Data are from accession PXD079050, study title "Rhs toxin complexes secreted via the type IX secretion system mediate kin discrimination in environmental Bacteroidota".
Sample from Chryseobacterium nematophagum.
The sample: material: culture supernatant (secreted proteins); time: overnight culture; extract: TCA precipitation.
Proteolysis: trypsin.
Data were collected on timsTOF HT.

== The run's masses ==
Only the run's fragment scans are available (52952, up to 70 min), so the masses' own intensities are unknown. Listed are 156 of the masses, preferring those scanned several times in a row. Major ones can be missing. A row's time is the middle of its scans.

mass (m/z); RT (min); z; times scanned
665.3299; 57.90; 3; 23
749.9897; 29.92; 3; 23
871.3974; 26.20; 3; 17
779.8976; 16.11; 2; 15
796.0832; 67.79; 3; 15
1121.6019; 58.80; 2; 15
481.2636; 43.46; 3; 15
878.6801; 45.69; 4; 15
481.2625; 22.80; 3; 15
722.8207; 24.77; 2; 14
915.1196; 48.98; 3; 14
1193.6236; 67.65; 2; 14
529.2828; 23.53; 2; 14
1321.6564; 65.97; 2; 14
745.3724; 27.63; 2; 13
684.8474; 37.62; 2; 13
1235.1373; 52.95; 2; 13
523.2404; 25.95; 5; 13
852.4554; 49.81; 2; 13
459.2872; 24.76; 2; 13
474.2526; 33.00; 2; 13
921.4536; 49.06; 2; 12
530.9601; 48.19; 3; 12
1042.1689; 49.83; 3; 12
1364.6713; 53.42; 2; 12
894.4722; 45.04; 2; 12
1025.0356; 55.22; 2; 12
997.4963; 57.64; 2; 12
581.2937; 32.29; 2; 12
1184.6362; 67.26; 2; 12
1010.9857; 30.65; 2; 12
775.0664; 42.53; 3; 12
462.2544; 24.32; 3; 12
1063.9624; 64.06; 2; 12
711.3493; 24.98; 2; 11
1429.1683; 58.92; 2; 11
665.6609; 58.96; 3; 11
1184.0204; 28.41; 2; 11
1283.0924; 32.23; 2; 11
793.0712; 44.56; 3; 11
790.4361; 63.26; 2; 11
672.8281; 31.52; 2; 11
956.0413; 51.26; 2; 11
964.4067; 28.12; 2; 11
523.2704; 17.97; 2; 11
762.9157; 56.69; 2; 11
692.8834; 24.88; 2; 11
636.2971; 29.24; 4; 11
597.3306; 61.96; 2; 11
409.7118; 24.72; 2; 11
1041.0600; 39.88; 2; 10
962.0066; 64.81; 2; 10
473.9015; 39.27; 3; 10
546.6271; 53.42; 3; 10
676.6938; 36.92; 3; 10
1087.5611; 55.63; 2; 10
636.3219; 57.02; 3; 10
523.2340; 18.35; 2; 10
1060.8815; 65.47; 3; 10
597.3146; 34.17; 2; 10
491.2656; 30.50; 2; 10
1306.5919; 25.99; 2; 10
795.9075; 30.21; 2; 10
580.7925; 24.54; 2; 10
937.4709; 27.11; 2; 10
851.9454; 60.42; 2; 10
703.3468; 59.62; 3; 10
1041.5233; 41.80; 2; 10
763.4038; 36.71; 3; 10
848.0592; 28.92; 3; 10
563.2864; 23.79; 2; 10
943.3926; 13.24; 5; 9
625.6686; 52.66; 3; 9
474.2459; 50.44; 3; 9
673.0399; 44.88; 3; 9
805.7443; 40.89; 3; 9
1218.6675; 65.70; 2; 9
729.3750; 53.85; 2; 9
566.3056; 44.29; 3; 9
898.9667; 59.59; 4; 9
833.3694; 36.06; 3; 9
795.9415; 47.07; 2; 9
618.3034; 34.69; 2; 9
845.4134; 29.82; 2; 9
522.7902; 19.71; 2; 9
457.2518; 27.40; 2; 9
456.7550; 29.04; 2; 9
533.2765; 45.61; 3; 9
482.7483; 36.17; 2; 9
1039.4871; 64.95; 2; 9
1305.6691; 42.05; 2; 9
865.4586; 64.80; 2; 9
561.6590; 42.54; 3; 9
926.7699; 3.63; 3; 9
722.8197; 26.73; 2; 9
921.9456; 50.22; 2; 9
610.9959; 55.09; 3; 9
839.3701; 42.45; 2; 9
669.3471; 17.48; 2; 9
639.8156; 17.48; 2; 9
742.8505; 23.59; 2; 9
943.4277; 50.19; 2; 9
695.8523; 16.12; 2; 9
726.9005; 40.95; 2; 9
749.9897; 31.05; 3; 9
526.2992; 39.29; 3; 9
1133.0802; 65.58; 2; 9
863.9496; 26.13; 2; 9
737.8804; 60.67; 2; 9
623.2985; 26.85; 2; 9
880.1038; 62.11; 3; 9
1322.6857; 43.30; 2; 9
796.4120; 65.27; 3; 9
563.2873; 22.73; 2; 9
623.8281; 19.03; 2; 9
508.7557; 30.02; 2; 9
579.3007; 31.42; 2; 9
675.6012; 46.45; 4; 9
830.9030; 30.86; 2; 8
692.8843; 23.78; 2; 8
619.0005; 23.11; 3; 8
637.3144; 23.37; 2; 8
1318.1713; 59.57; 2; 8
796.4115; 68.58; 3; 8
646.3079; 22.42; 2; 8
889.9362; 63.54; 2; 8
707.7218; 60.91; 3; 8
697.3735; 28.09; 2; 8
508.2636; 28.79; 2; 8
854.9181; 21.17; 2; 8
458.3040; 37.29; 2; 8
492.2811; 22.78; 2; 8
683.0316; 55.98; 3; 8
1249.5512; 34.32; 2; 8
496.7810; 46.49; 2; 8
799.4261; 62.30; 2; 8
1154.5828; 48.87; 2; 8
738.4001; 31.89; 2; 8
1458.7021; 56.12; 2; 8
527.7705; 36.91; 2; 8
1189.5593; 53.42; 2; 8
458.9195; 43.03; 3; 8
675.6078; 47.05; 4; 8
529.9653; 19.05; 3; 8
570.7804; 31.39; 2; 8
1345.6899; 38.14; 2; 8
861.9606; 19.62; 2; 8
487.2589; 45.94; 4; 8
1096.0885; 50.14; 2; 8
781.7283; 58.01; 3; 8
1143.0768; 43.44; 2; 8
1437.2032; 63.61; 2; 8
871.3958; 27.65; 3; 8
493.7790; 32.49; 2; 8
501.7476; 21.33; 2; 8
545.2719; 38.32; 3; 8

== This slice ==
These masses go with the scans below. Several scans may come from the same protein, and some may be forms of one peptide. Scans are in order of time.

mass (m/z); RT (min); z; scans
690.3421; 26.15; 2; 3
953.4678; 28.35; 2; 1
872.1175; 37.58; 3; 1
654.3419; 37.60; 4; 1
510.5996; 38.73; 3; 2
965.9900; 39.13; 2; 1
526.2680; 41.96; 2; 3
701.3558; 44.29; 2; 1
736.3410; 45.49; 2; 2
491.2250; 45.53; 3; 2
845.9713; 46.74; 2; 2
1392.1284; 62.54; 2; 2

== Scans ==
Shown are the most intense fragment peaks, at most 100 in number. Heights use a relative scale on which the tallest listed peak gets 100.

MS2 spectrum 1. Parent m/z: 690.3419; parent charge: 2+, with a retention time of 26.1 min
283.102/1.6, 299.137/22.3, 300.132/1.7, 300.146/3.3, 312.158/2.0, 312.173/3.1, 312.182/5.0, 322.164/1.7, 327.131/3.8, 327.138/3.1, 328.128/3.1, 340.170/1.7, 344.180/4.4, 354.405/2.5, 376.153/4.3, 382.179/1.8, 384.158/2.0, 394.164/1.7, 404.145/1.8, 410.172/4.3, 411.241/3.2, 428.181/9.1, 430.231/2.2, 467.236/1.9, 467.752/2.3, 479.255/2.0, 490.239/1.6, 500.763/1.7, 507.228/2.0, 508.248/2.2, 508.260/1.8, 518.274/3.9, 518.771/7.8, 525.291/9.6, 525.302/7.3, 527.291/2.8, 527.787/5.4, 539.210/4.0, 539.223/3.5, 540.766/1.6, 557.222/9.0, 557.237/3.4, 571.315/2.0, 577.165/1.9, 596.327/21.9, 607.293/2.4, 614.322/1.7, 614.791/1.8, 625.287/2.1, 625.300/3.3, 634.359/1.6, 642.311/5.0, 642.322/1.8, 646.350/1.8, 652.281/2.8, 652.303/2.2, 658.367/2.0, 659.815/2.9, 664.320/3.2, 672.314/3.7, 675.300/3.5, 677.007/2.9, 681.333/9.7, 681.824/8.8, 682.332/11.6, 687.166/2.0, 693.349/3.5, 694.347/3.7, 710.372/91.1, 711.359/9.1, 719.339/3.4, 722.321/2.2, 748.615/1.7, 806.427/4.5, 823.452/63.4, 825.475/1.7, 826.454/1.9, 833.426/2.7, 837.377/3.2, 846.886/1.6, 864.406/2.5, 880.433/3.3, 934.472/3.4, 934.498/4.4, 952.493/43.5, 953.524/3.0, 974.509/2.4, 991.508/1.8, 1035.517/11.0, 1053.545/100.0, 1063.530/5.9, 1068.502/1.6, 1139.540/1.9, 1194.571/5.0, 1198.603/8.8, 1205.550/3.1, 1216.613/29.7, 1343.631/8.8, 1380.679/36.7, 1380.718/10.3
Possible identities:
1) YYTELNANVHR (very strong, 99%)
From: Cysteine desulfurase (D1632_02830, A0A3M7LFP8)
Peak annotations: 312.18 (y2); 411.24 (y3); 525.29 (y4); 596.33 (y5); 710.37 (y6); 823.45 (y7); 952.49 (y8); 1053.55 (y9); 1216.61 (y10); 327.13 (b2); 428.18 (b3); 557.22 (b4); 1068.50 (b9); 1205.55 (b10); 508.26 (y4-NH3); 693.35 (y6-NH3); 806.43 (y7-NH3); 934.50 (y8-H2O); 467.75 (y8-H2O^2); 1035.52 (y9-H2O); 518.27 (y9-H2O^2); 518.77 (y9-NH3^2); 1198.60 (y10-H2O); 410.17 (b3-H2O); 539.21 (b4-H2O); 652.30 (b5-H2O); 837.38 (b7-H2O); 299.14 (a2); 681.33 (precursor-H2O^2); 681.82 (precursor-NH3^2); 300.13 (int. NAN); 344.18 (int. TEL); 682.33 (precursor-NH3^2 isotope)

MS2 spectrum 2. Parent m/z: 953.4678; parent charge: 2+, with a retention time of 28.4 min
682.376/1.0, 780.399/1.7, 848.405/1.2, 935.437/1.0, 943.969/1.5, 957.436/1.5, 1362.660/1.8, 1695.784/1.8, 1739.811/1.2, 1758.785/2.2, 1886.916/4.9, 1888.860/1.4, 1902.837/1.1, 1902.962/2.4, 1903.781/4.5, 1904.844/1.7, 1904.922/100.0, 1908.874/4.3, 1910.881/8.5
Possible identities: unknown

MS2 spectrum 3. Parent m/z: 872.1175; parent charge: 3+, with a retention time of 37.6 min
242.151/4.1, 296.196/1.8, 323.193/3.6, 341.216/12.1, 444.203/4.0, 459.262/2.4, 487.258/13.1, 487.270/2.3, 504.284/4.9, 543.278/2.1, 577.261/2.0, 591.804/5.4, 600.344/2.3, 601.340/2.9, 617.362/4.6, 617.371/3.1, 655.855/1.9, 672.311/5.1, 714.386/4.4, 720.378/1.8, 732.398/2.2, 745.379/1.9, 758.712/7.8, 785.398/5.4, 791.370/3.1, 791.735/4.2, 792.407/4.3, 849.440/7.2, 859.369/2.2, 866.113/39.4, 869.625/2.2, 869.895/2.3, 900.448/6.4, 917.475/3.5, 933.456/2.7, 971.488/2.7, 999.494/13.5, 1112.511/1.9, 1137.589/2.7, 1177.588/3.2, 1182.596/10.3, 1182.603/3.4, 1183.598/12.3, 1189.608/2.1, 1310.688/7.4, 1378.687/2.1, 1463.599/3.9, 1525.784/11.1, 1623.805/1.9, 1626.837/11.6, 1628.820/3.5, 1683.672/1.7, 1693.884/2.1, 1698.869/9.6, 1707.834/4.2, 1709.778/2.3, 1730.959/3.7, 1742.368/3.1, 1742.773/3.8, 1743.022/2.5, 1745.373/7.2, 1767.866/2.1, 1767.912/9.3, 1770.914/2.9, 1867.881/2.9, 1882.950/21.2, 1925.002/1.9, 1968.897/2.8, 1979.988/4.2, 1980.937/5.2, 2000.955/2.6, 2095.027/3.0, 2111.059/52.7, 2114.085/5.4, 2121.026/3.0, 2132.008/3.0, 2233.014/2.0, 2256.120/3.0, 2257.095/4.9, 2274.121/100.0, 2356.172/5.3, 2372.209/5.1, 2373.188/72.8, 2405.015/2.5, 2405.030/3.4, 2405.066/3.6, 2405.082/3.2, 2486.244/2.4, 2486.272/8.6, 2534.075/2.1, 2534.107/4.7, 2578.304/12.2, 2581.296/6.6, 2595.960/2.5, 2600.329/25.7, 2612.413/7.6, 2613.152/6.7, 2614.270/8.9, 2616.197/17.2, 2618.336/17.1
Possible identities:
1) QLVYLDNAATSQKPNSVLEVC[Carbamidomethyl]HK (very strong, 99%)
From: Cysteine desulfurase (D1632_02830, A0A3M7LFP8)
Peak annotations: 444.20 (y3); 543.28 (y4); 672.31 (y5); 785.40 (y6); 971.49 (y8); 1182.60 (y10); 591.80 (y10^2); 1310.69 (y11); 655.86 (y11^2); 1525.78 (y13); 1626.84 (y14); 849.44 (y15^2); 1882.95 (y17); 999.49 (y18^2); 2111.06 (y19); 2274.12 (y20); 758.71 (y20^3); 2373.19 (y21); 791.74 (y21^3); 2486.27 (y22); 242.15 (b2); 341.22 (b3); 504.28 (b4); 617.36 (b5); 732.40 (b6); 917.48 (b8); 933.46 (y17-NH3^2); 1979.99 (y18-H2O); 1980.94 (y18-NH3); 2256.12 (y20-H2O); 2257.10 (y20-NH3); 2356.17 (y21-NH3); 487.26 (b4-NH3); 600.34 (b5-NH3); 714.39 (b6-H2O); 900.45 (b8-NH3); 1925.00 (b18-H2O); 866.11 (precursor-H2O^3); 1183.60 (y10 isotope)

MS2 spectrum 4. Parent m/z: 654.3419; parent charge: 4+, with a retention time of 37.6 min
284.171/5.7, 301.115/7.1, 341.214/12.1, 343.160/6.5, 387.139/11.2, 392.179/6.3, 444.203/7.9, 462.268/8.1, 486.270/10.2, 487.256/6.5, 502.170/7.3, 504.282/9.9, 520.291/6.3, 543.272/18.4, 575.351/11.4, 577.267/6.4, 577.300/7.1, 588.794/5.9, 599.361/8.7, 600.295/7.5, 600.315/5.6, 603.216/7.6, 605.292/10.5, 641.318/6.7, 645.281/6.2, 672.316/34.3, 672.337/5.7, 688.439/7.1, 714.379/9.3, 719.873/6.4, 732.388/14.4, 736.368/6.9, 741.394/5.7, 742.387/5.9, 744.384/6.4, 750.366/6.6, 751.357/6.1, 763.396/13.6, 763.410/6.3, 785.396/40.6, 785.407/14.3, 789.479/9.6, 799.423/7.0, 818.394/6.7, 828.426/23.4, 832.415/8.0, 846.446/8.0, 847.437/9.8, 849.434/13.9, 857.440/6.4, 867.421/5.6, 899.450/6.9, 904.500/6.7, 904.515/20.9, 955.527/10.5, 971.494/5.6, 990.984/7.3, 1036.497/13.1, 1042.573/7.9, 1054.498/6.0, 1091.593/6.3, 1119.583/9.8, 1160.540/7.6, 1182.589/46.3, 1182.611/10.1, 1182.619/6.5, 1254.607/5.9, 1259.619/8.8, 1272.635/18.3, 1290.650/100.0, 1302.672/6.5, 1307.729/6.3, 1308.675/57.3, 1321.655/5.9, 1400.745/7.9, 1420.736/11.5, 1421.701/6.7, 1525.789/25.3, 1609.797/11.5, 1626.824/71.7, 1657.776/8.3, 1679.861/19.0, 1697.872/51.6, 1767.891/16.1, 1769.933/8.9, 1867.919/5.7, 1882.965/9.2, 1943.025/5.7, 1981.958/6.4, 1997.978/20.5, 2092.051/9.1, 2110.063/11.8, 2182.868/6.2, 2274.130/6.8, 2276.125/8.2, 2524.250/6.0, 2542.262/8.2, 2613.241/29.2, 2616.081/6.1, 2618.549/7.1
Same neutral mass as scan 3, in a different charge state and at about the same time. The peaks in common include that scan's y6, y8, y10, y13, y14, y15^2, y17 and y20.
Possible identities:
1) QLVYLDNAATSQKPNSVLEVC[Carbamidomethyl]HK (very strong, 99%)
From: Cysteine desulfurase (D1632_02830, A0A3M7LFP8)
Peak annotations: 284.17 (y2); 444.20 (y3); 543.27 (y4); 672.32 (y5); 785.40 (y6); 971.49 (y8); 1182.59 (y10); 719.87 (y12^2); 1525.79 (y13); 763.40 (y13^2); 1626.82 (y14); 1697.87 (y15); 849.43 (y15^2); 1882.97 (y17); 1997.98 (y18); 2274.13 (y20); 341.21 (b3); 504.28 (b4); 732.39 (b6); 846.45 (b7); 1943.03 (b18); 1420.74 (y12-H2O); 1421.70 (y12-NH3); 1609.80 (y14-NH3); 1679.86 (y15-H2O); 990.98 (y18-NH3^2); 486.27 (b4-H2O); 487.26 (b4-NH3); 599.36 (b5-H2O); 714.38 (b6-H2O); 828.43 (b7-H2O); 899.45 (b8-H2O); 857.44 (b16-NH3^2); 301.12 (int. DNA); 343.16 (int. LDN); 392.18 (int. YLD)

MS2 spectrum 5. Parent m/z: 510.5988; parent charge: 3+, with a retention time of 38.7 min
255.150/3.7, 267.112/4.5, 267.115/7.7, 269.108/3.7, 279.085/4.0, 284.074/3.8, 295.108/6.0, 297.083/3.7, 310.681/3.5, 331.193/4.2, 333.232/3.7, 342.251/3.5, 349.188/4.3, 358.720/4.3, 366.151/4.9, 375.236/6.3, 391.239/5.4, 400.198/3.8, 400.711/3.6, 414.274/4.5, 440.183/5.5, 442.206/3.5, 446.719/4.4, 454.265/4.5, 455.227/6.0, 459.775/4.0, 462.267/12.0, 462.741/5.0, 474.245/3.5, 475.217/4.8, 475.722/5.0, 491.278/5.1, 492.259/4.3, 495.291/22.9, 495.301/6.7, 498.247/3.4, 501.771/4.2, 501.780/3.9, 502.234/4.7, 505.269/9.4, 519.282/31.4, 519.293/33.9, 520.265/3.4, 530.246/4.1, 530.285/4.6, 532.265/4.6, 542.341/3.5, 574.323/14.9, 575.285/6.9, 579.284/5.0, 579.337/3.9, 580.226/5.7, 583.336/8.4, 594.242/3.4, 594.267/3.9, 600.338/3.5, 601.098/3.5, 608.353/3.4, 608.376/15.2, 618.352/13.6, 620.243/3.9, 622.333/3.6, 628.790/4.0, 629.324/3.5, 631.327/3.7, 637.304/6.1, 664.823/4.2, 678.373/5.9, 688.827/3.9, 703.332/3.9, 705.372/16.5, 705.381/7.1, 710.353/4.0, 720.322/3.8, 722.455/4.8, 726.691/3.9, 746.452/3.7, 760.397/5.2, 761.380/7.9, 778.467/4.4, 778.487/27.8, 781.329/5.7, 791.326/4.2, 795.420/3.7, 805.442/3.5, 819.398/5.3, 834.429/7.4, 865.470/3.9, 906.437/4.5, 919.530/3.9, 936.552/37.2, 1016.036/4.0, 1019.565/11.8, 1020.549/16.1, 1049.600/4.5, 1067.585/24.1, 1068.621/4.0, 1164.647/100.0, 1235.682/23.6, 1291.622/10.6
Possible identities:
1) MYAPMGTGILYGKK (very strong, 99%)
From: Cysteine desulfurase (D1632_02830, A0A3M7LFP8)
Peak annotations: 495.29 (y4); 608.38 (y5); 778.49 (y7); 936.55 (y9); 1067.59 (y10); 1164.65 (y11); 1235.68 (y12); 618.35 (y12^2); 295.11 (b2); 366.15 (b3); 594.24 (b5); 919.53 (y9-NH3); 459.78 (y9-H2O^2); 1049.60 (y10-H2O); 574.32 (y11-NH3^2); 791.33 (b8-H2O); 267.12 (a2); 349.19 (int. YGK)

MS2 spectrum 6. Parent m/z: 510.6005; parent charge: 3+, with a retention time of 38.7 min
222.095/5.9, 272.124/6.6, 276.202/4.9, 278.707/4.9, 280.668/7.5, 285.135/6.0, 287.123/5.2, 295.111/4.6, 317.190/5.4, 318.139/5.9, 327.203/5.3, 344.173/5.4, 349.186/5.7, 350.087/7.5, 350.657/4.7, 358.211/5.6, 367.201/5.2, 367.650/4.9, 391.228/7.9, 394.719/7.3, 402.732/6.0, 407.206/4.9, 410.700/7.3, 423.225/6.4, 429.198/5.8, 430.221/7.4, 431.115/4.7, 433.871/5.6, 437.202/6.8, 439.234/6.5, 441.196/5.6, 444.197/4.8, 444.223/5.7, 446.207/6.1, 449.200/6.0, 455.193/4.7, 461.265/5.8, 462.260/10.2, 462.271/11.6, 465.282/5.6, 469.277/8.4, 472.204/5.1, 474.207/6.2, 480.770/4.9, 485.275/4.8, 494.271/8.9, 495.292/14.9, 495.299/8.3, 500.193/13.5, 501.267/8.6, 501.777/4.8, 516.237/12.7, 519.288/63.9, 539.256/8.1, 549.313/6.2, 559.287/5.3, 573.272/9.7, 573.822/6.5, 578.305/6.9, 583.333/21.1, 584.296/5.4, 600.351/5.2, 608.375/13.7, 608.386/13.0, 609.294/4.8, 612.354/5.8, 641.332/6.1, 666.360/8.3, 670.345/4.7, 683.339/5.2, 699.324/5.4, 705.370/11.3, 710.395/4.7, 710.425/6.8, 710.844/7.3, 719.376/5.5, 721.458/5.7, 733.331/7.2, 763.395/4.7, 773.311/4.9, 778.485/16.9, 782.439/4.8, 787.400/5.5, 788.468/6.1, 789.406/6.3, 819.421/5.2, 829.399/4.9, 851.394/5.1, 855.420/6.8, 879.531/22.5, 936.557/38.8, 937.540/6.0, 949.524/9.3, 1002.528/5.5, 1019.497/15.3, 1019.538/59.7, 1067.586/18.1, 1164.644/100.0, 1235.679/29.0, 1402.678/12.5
The same precursor as scan 5 and at about the same time. Shared peaks include that scan's b2, y4, y5, y7, y9, y10, y11 and y12.
Possible identities:
1) MYAPMGTGILYGKK (very strong, 99%)
From: Cysteine desulfurase (D1632_02830, A0A3M7LFP8)
Peak annotations: 495.29 (y4); 608.38 (y5); 721.46 (y6); 778.49 (y7); 879.53 (y8); 936.56 (y9); 1067.59 (y10); 1164.64 (y11); 1235.68 (y12); 295.11 (b2); 573.82 (y11-H2O^2); 683.34 (b13-H2O^2); 349.19 (int. YGK); 462.27 (int. LYGK)

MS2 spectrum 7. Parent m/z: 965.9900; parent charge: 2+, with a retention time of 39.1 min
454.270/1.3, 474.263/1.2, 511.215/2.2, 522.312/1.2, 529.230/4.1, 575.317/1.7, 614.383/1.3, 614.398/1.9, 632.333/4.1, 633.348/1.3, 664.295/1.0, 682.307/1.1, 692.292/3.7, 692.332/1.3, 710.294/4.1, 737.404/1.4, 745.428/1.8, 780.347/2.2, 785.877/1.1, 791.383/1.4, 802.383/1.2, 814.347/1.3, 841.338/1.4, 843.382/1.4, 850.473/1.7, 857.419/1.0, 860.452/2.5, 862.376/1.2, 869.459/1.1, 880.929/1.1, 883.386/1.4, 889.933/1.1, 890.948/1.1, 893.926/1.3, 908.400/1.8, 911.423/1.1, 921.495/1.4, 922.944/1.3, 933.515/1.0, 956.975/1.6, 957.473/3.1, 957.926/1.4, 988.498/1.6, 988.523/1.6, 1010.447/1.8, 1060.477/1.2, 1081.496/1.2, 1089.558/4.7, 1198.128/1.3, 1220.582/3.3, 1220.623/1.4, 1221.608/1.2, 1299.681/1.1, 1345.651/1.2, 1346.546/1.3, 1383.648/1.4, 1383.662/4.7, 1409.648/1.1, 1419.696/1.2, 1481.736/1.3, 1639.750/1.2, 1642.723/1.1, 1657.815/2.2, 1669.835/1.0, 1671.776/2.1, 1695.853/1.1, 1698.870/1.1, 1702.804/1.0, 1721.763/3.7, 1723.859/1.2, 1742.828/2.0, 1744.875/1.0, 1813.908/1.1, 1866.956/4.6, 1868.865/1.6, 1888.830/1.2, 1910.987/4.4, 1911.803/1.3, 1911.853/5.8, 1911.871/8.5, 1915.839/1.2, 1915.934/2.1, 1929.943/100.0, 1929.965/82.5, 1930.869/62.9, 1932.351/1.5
Possible identities:
1) GIHTLSQLATEEM[Oxidation]EISR (strong, 90%)
From: Cysteine desulfurase (D1632_02830, A0A3M7LFP8)
Peak annotations: 780.35 (y6); 1010.45 (y8); 1081.50 (y9); 1409.65 (y12); 880.93 (y15^2); 522.31 (b5); 737.40 (b7); 850.47 (b8); 1669.84 (b15); 1742.83 (y15-H2O); 956.98 (precursor-H2O^2); 957.47 (precursor-NH3^2)
Another precursor seems to contribute: SDGTSVYMTQDLGTAVER/2 at m/z 965.45, with 575.32 (y5); 632.33 (y6); 841.34 (b8); 860.45 (y8); 1089.56 (y10); 1383.66 (y12)

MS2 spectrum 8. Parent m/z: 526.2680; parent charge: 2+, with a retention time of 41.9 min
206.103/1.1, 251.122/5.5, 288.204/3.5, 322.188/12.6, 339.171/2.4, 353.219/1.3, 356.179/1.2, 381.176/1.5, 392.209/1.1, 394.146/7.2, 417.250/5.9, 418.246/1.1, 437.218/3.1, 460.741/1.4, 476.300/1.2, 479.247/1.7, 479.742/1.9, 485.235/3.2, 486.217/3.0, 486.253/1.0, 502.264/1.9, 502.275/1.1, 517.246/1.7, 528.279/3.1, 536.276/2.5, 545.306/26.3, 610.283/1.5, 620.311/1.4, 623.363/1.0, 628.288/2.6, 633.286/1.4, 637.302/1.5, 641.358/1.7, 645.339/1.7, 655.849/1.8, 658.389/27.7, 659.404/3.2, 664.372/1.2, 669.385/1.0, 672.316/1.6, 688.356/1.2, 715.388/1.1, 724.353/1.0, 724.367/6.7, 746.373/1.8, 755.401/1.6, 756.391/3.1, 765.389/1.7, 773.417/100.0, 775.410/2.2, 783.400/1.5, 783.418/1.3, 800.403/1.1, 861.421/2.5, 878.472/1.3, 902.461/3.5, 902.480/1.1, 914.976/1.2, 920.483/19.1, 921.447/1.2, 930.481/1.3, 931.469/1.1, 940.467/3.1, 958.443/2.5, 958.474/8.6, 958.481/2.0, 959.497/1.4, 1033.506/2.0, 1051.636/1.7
Possible identities:
1) MFDIQEIR (very strong, 99%)
From: Cysteine desulfurase (D1632_02830, A0A3M7LFP8)
Peak annotations: 288.20 (y2); 417.25 (y3); 545.31 (y4); 658.39 (y5); 773.42 (y6); 920.48 (y7); 460.74 (y7^2); 394.15 (b3); 528.28 (y4-NH3); 641.36 (y5-NH3); 755.40 (y6-H2O); 756.39 (y6-NH3); 902.48 (y7-H2O); 251.12 (a2); 486.22 (int. DIQE)

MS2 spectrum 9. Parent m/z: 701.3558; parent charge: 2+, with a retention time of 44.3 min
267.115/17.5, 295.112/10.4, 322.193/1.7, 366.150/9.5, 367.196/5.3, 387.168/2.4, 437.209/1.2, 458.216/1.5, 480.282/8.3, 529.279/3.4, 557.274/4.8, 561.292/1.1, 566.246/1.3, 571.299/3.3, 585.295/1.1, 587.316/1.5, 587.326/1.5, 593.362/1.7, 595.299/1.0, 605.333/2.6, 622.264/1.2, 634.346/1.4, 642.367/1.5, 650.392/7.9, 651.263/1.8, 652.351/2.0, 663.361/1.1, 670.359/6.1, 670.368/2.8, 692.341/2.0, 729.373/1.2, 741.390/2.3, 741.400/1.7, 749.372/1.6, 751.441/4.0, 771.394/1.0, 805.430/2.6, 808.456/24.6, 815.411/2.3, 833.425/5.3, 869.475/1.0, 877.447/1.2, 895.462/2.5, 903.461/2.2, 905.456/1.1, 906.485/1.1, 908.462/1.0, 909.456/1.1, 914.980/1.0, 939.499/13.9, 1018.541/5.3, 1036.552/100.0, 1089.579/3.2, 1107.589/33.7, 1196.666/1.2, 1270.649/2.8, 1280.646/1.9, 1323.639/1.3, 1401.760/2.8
Compared with scan 5, this peptide measures about 128.08 Da lighter. Recurring here: that scan's b2 and b3. Moved by the same mass: scan 5's y9 to 808.46 (y8 here), y10 to 939.50 (y9 here), y11 to 1036.55 (y10 here), y12 to 1107.59 (y11 here).
Possible identities:
1) MYAPMGTGILYGK (very strong, 99%)
From: Cysteine desulfurase (D1632_02830, A0A3M7LFP8)
Peak annotations: 367.20 (y3); 480.28 (y4); 593.36 (y5); 650.39 (y6); 751.44 (y7); 808.46 (y8); 939.50 (y9); 1036.55 (y10); 1107.59 (y11); 1270.65 (y12); 295.11 (b2); 366.15 (b3); 651.26 (b6); 1018.54 (y10-H2O); 1089.58 (y11-H2O); 267.12 (a2); 692.34 (precursor-H2O^2); 387.17 (int. PMGT); 557.27 (int. PMGTGI)

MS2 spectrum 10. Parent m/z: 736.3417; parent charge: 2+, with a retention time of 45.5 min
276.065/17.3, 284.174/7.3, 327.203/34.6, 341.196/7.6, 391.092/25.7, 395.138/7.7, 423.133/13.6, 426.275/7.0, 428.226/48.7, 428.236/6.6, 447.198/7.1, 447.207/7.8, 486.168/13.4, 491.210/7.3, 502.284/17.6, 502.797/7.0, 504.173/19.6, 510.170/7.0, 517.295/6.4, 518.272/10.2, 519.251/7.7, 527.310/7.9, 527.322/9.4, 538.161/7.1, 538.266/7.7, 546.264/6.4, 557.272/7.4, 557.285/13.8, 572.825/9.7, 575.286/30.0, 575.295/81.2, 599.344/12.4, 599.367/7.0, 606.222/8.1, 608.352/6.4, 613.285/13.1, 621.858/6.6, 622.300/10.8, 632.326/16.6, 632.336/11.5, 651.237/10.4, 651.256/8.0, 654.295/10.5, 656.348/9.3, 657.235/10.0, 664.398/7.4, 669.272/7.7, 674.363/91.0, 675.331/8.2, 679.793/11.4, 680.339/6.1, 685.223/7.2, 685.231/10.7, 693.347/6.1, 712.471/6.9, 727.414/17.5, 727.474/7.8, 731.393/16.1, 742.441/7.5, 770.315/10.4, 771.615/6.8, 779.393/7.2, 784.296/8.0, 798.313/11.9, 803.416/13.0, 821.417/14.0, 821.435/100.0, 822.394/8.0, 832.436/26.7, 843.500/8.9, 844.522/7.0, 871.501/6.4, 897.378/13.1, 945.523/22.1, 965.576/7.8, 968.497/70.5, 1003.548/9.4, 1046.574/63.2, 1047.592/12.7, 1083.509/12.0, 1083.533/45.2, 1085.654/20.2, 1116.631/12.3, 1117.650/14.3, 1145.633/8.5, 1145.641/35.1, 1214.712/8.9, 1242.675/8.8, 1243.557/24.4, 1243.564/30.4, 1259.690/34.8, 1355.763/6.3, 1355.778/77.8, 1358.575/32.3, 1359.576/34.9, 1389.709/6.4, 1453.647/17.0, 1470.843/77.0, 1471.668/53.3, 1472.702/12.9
Possible identities:
1) LDC[Carbamidomethyl]DFFVFSGHK (very strong, 99%)
From: Cysteine desulfurase (D1632_02830, A0A3M7LFP8)
Peak annotations: 284.17 (y2); 341.20 (y3); 428.23 (y4); 575.30 (y5); 674.36 (y6); 821.44 (y7); 968.50 (y8); 1083.53 (y9); 1243.56 (y10); 1358.58 (y11); 679.79 (y11^2); 504.17 (b4); 651.24 (b5); 798.31 (b6); 897.38 (b7); 557.29 (y5-H2O); 656.35 (y6-H2O); 803.42 (y7-H2O); 613.29 (y10-H2O^2); 486.17 (b4-H2O); 770.32 (a6); 1471.67 (precursor); 391.09 (int. DC[Carbamidomethyl]D); 423.13 (int. C[Carbamidomethyl]DF); 538.16 (int. DC[Carbamidomethyl]DF); 1359.58 (y11 isotope)

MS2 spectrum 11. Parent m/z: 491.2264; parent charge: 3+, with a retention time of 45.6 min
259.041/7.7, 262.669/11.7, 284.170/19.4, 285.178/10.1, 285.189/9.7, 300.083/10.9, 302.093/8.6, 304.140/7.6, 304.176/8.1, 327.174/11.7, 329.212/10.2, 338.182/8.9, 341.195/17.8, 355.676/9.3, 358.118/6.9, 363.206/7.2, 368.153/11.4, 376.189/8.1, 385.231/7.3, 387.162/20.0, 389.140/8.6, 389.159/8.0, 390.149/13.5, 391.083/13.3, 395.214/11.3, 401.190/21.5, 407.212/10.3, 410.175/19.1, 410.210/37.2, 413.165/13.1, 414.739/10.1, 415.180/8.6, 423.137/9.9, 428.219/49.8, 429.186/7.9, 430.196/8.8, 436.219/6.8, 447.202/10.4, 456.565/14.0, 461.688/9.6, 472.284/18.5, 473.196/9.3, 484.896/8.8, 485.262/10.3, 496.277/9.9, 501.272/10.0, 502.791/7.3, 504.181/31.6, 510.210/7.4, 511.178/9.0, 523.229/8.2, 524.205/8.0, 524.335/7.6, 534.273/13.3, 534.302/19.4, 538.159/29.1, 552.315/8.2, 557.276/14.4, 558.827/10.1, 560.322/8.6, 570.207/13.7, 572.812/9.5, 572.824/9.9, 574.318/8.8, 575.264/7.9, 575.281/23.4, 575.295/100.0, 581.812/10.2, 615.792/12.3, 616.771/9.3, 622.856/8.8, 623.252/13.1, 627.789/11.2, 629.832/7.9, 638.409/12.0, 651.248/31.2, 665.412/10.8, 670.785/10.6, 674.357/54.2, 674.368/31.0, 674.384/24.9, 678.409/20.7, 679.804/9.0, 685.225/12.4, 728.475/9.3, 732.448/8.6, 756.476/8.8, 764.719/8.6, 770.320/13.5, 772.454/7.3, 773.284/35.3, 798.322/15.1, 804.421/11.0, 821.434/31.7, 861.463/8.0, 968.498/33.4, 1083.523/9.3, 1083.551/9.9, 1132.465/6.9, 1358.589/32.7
The same neutral mass as scan 10, at another charge and at about the same time. Shared peaks include scan 10's y4, y5, y6, y7, y8, y9, y11 and y11^2.
Possible identities:
1) LDC[Carbamidomethyl]DFFVFSGHK (very strong, 99%)
From: Cysteine desulfurase (D1632_02830, A0A3M7LFP8)
Peak annotations: 284.17 (y2); 341.20 (y3); 428.22 (y4); 575.30 (y5); 674.36 (y6); 821.43 (y7); 968.50 (y8); 1083.52 (y9); 1358.59 (y11); 679.80 (y11^2); 504.18 (b4); 651.25 (b5); 798.32 (b6); 410.21 (y4-H2O); 557.28 (y5-H2O); 670.79 (y11-H2O^2); 623.25 (a5); 770.32 (a6); 410.18 (int. DFF); 423.14 (int. C[Carbamidomethyl]DF); 538.16 (int. DC[Carbamidomethyl]DF); 570.21 (int. C[Carbamidomethyl]DFF)

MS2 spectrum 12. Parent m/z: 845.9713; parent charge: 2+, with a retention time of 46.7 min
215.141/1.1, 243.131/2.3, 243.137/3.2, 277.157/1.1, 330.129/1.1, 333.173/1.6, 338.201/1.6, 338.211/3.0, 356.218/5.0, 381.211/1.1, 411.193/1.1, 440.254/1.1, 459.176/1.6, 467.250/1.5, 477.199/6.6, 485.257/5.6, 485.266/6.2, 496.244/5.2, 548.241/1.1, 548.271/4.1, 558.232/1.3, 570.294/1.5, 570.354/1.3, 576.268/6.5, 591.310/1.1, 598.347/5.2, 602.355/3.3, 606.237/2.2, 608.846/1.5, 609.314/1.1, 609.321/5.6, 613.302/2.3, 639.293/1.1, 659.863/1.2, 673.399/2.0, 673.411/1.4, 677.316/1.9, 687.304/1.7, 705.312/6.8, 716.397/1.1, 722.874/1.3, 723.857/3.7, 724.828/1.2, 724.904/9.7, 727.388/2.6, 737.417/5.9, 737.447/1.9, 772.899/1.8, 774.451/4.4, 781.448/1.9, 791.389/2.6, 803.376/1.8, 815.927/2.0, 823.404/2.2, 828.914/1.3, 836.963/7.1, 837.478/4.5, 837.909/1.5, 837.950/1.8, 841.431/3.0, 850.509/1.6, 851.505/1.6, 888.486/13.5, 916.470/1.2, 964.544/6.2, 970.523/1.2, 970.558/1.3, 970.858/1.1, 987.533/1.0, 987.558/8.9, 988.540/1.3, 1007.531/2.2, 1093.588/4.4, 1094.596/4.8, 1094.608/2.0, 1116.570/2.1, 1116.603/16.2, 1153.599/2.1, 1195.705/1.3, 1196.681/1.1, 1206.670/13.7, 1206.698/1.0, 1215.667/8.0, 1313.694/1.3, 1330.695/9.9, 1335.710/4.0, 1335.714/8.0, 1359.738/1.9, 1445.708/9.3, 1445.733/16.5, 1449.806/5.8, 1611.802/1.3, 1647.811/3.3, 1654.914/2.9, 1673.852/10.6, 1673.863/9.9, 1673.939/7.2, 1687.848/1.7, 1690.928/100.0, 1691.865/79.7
Possible identities:
1) ELLEIENIKIYGEK (very strong, 99%)
From: Cysteine desulfurase (D1632_02830, A0A3M7LFP8)
Peak annotations: 333.17 (y3); 496.24 (y4); 609.32 (y5); 737.42 (y6); 850.51 (y7); 964.54 (y8); 1093.59 (y9); 1206.67 (y10); 1335.71 (y11); 724.90 (y12^2); 781.45 (y13^2); 243.13 (b2); 356.22 (b3); 485.26 (b4); 598.35 (b5); 727.39 (b6); 841.43 (b7); 1195.71 (b10); 772.90 (b13^2); 591.31 (y5-H2O); 716.40 (y12-NH3^2); 338.21 (b3-H2O); 467.25 (b4-H2O); 823.40 (b7-H2O); 215.14 (a2); 836.96 (precursor-H2O^2); 1690.93 (precursor); 851.51 (y7 isotope); 1094.60 (y9 isotope)

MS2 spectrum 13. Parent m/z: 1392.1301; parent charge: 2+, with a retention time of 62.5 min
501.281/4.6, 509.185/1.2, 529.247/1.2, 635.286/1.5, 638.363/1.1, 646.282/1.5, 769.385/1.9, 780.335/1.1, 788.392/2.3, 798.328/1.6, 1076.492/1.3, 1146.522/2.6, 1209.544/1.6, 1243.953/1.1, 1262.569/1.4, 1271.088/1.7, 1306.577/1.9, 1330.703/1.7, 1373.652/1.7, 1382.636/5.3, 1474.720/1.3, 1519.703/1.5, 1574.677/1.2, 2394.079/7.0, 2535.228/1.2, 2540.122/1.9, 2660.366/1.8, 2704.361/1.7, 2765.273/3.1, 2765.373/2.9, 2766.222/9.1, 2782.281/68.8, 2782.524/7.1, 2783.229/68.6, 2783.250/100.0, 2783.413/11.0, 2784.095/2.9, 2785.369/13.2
Possible identities:
1) QDFPFYGFTDEQVNYYMTNIYK (weak, 60%)
2) another sequence or form (weak, 40%)
From: Bacteriocin (D1631_08900, A0A3M7TEL9), if the peptide is right
Peak annotations: 638.36 (y5); 769.39 (y6); 1209.54 (y9); 2540.12 (y20); 635.29 (b5); 1574.68 (b13); 780.34 (b6-H2O); 2783.23 (precursor)

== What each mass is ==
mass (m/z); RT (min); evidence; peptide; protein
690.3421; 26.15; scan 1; YYTELNANVHR; Cysteine desulfurase (A0A3M7LFP8)
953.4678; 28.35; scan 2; not assigned; -
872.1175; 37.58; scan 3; QLVYLDNAATSQKPNSVLEVC[Carbamidomethyl]HK; Cysteine desulfurase (A0A3M7LFP8)
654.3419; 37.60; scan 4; QLVYLDNAATSQKPNSVLEVC[Carbamidomethyl]HK; Cysteine desulfurase (A0A3M7LFP8)
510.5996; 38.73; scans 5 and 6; MYAPMGTGILYGKK; Cysteine desulfurase (A0A3M7LFP8)
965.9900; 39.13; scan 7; GIHTLSQLATEEM[Oxidation]EISR; Cysteine desulfurase (A0A3M7LFP8)
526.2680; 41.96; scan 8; MFDIQEIR; Cysteine desulfurase (A0A3M7LFP8)
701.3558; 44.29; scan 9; MYAPMGTGILYGK; Cysteine desulfurase (A0A3M7LFP8)
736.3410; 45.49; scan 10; LDC[Carbamidomethyl]DFFVFSGHK; Cysteine desulfurase (A0A3M7LFP8)
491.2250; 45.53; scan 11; LDC[Carbamidomethyl]DFFVFSGHK; Cysteine desulfurase (A0A3M7LFP8)
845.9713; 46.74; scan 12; ELLEIENIKIYGEK; Cysteine desulfurase (A0A3M7LFP8)
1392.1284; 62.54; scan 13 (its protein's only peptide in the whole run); QDFPFYGFTDEQVNYYMTNIYK (uncertain); Bacteriocin (A0A3M7TEL9), if the peptide is right (rests on one peptide)

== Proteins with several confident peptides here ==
- Scans 1, 3, 4, 5, 6, 7, 8, 9, 10, 11 and 12: 8 peptides of Cysteine desulfurase (D1632_02830, A0A3M7LFP8). These scans cover residues 1-8, 22-72, 214-239 and 314-327 of its 406 residues.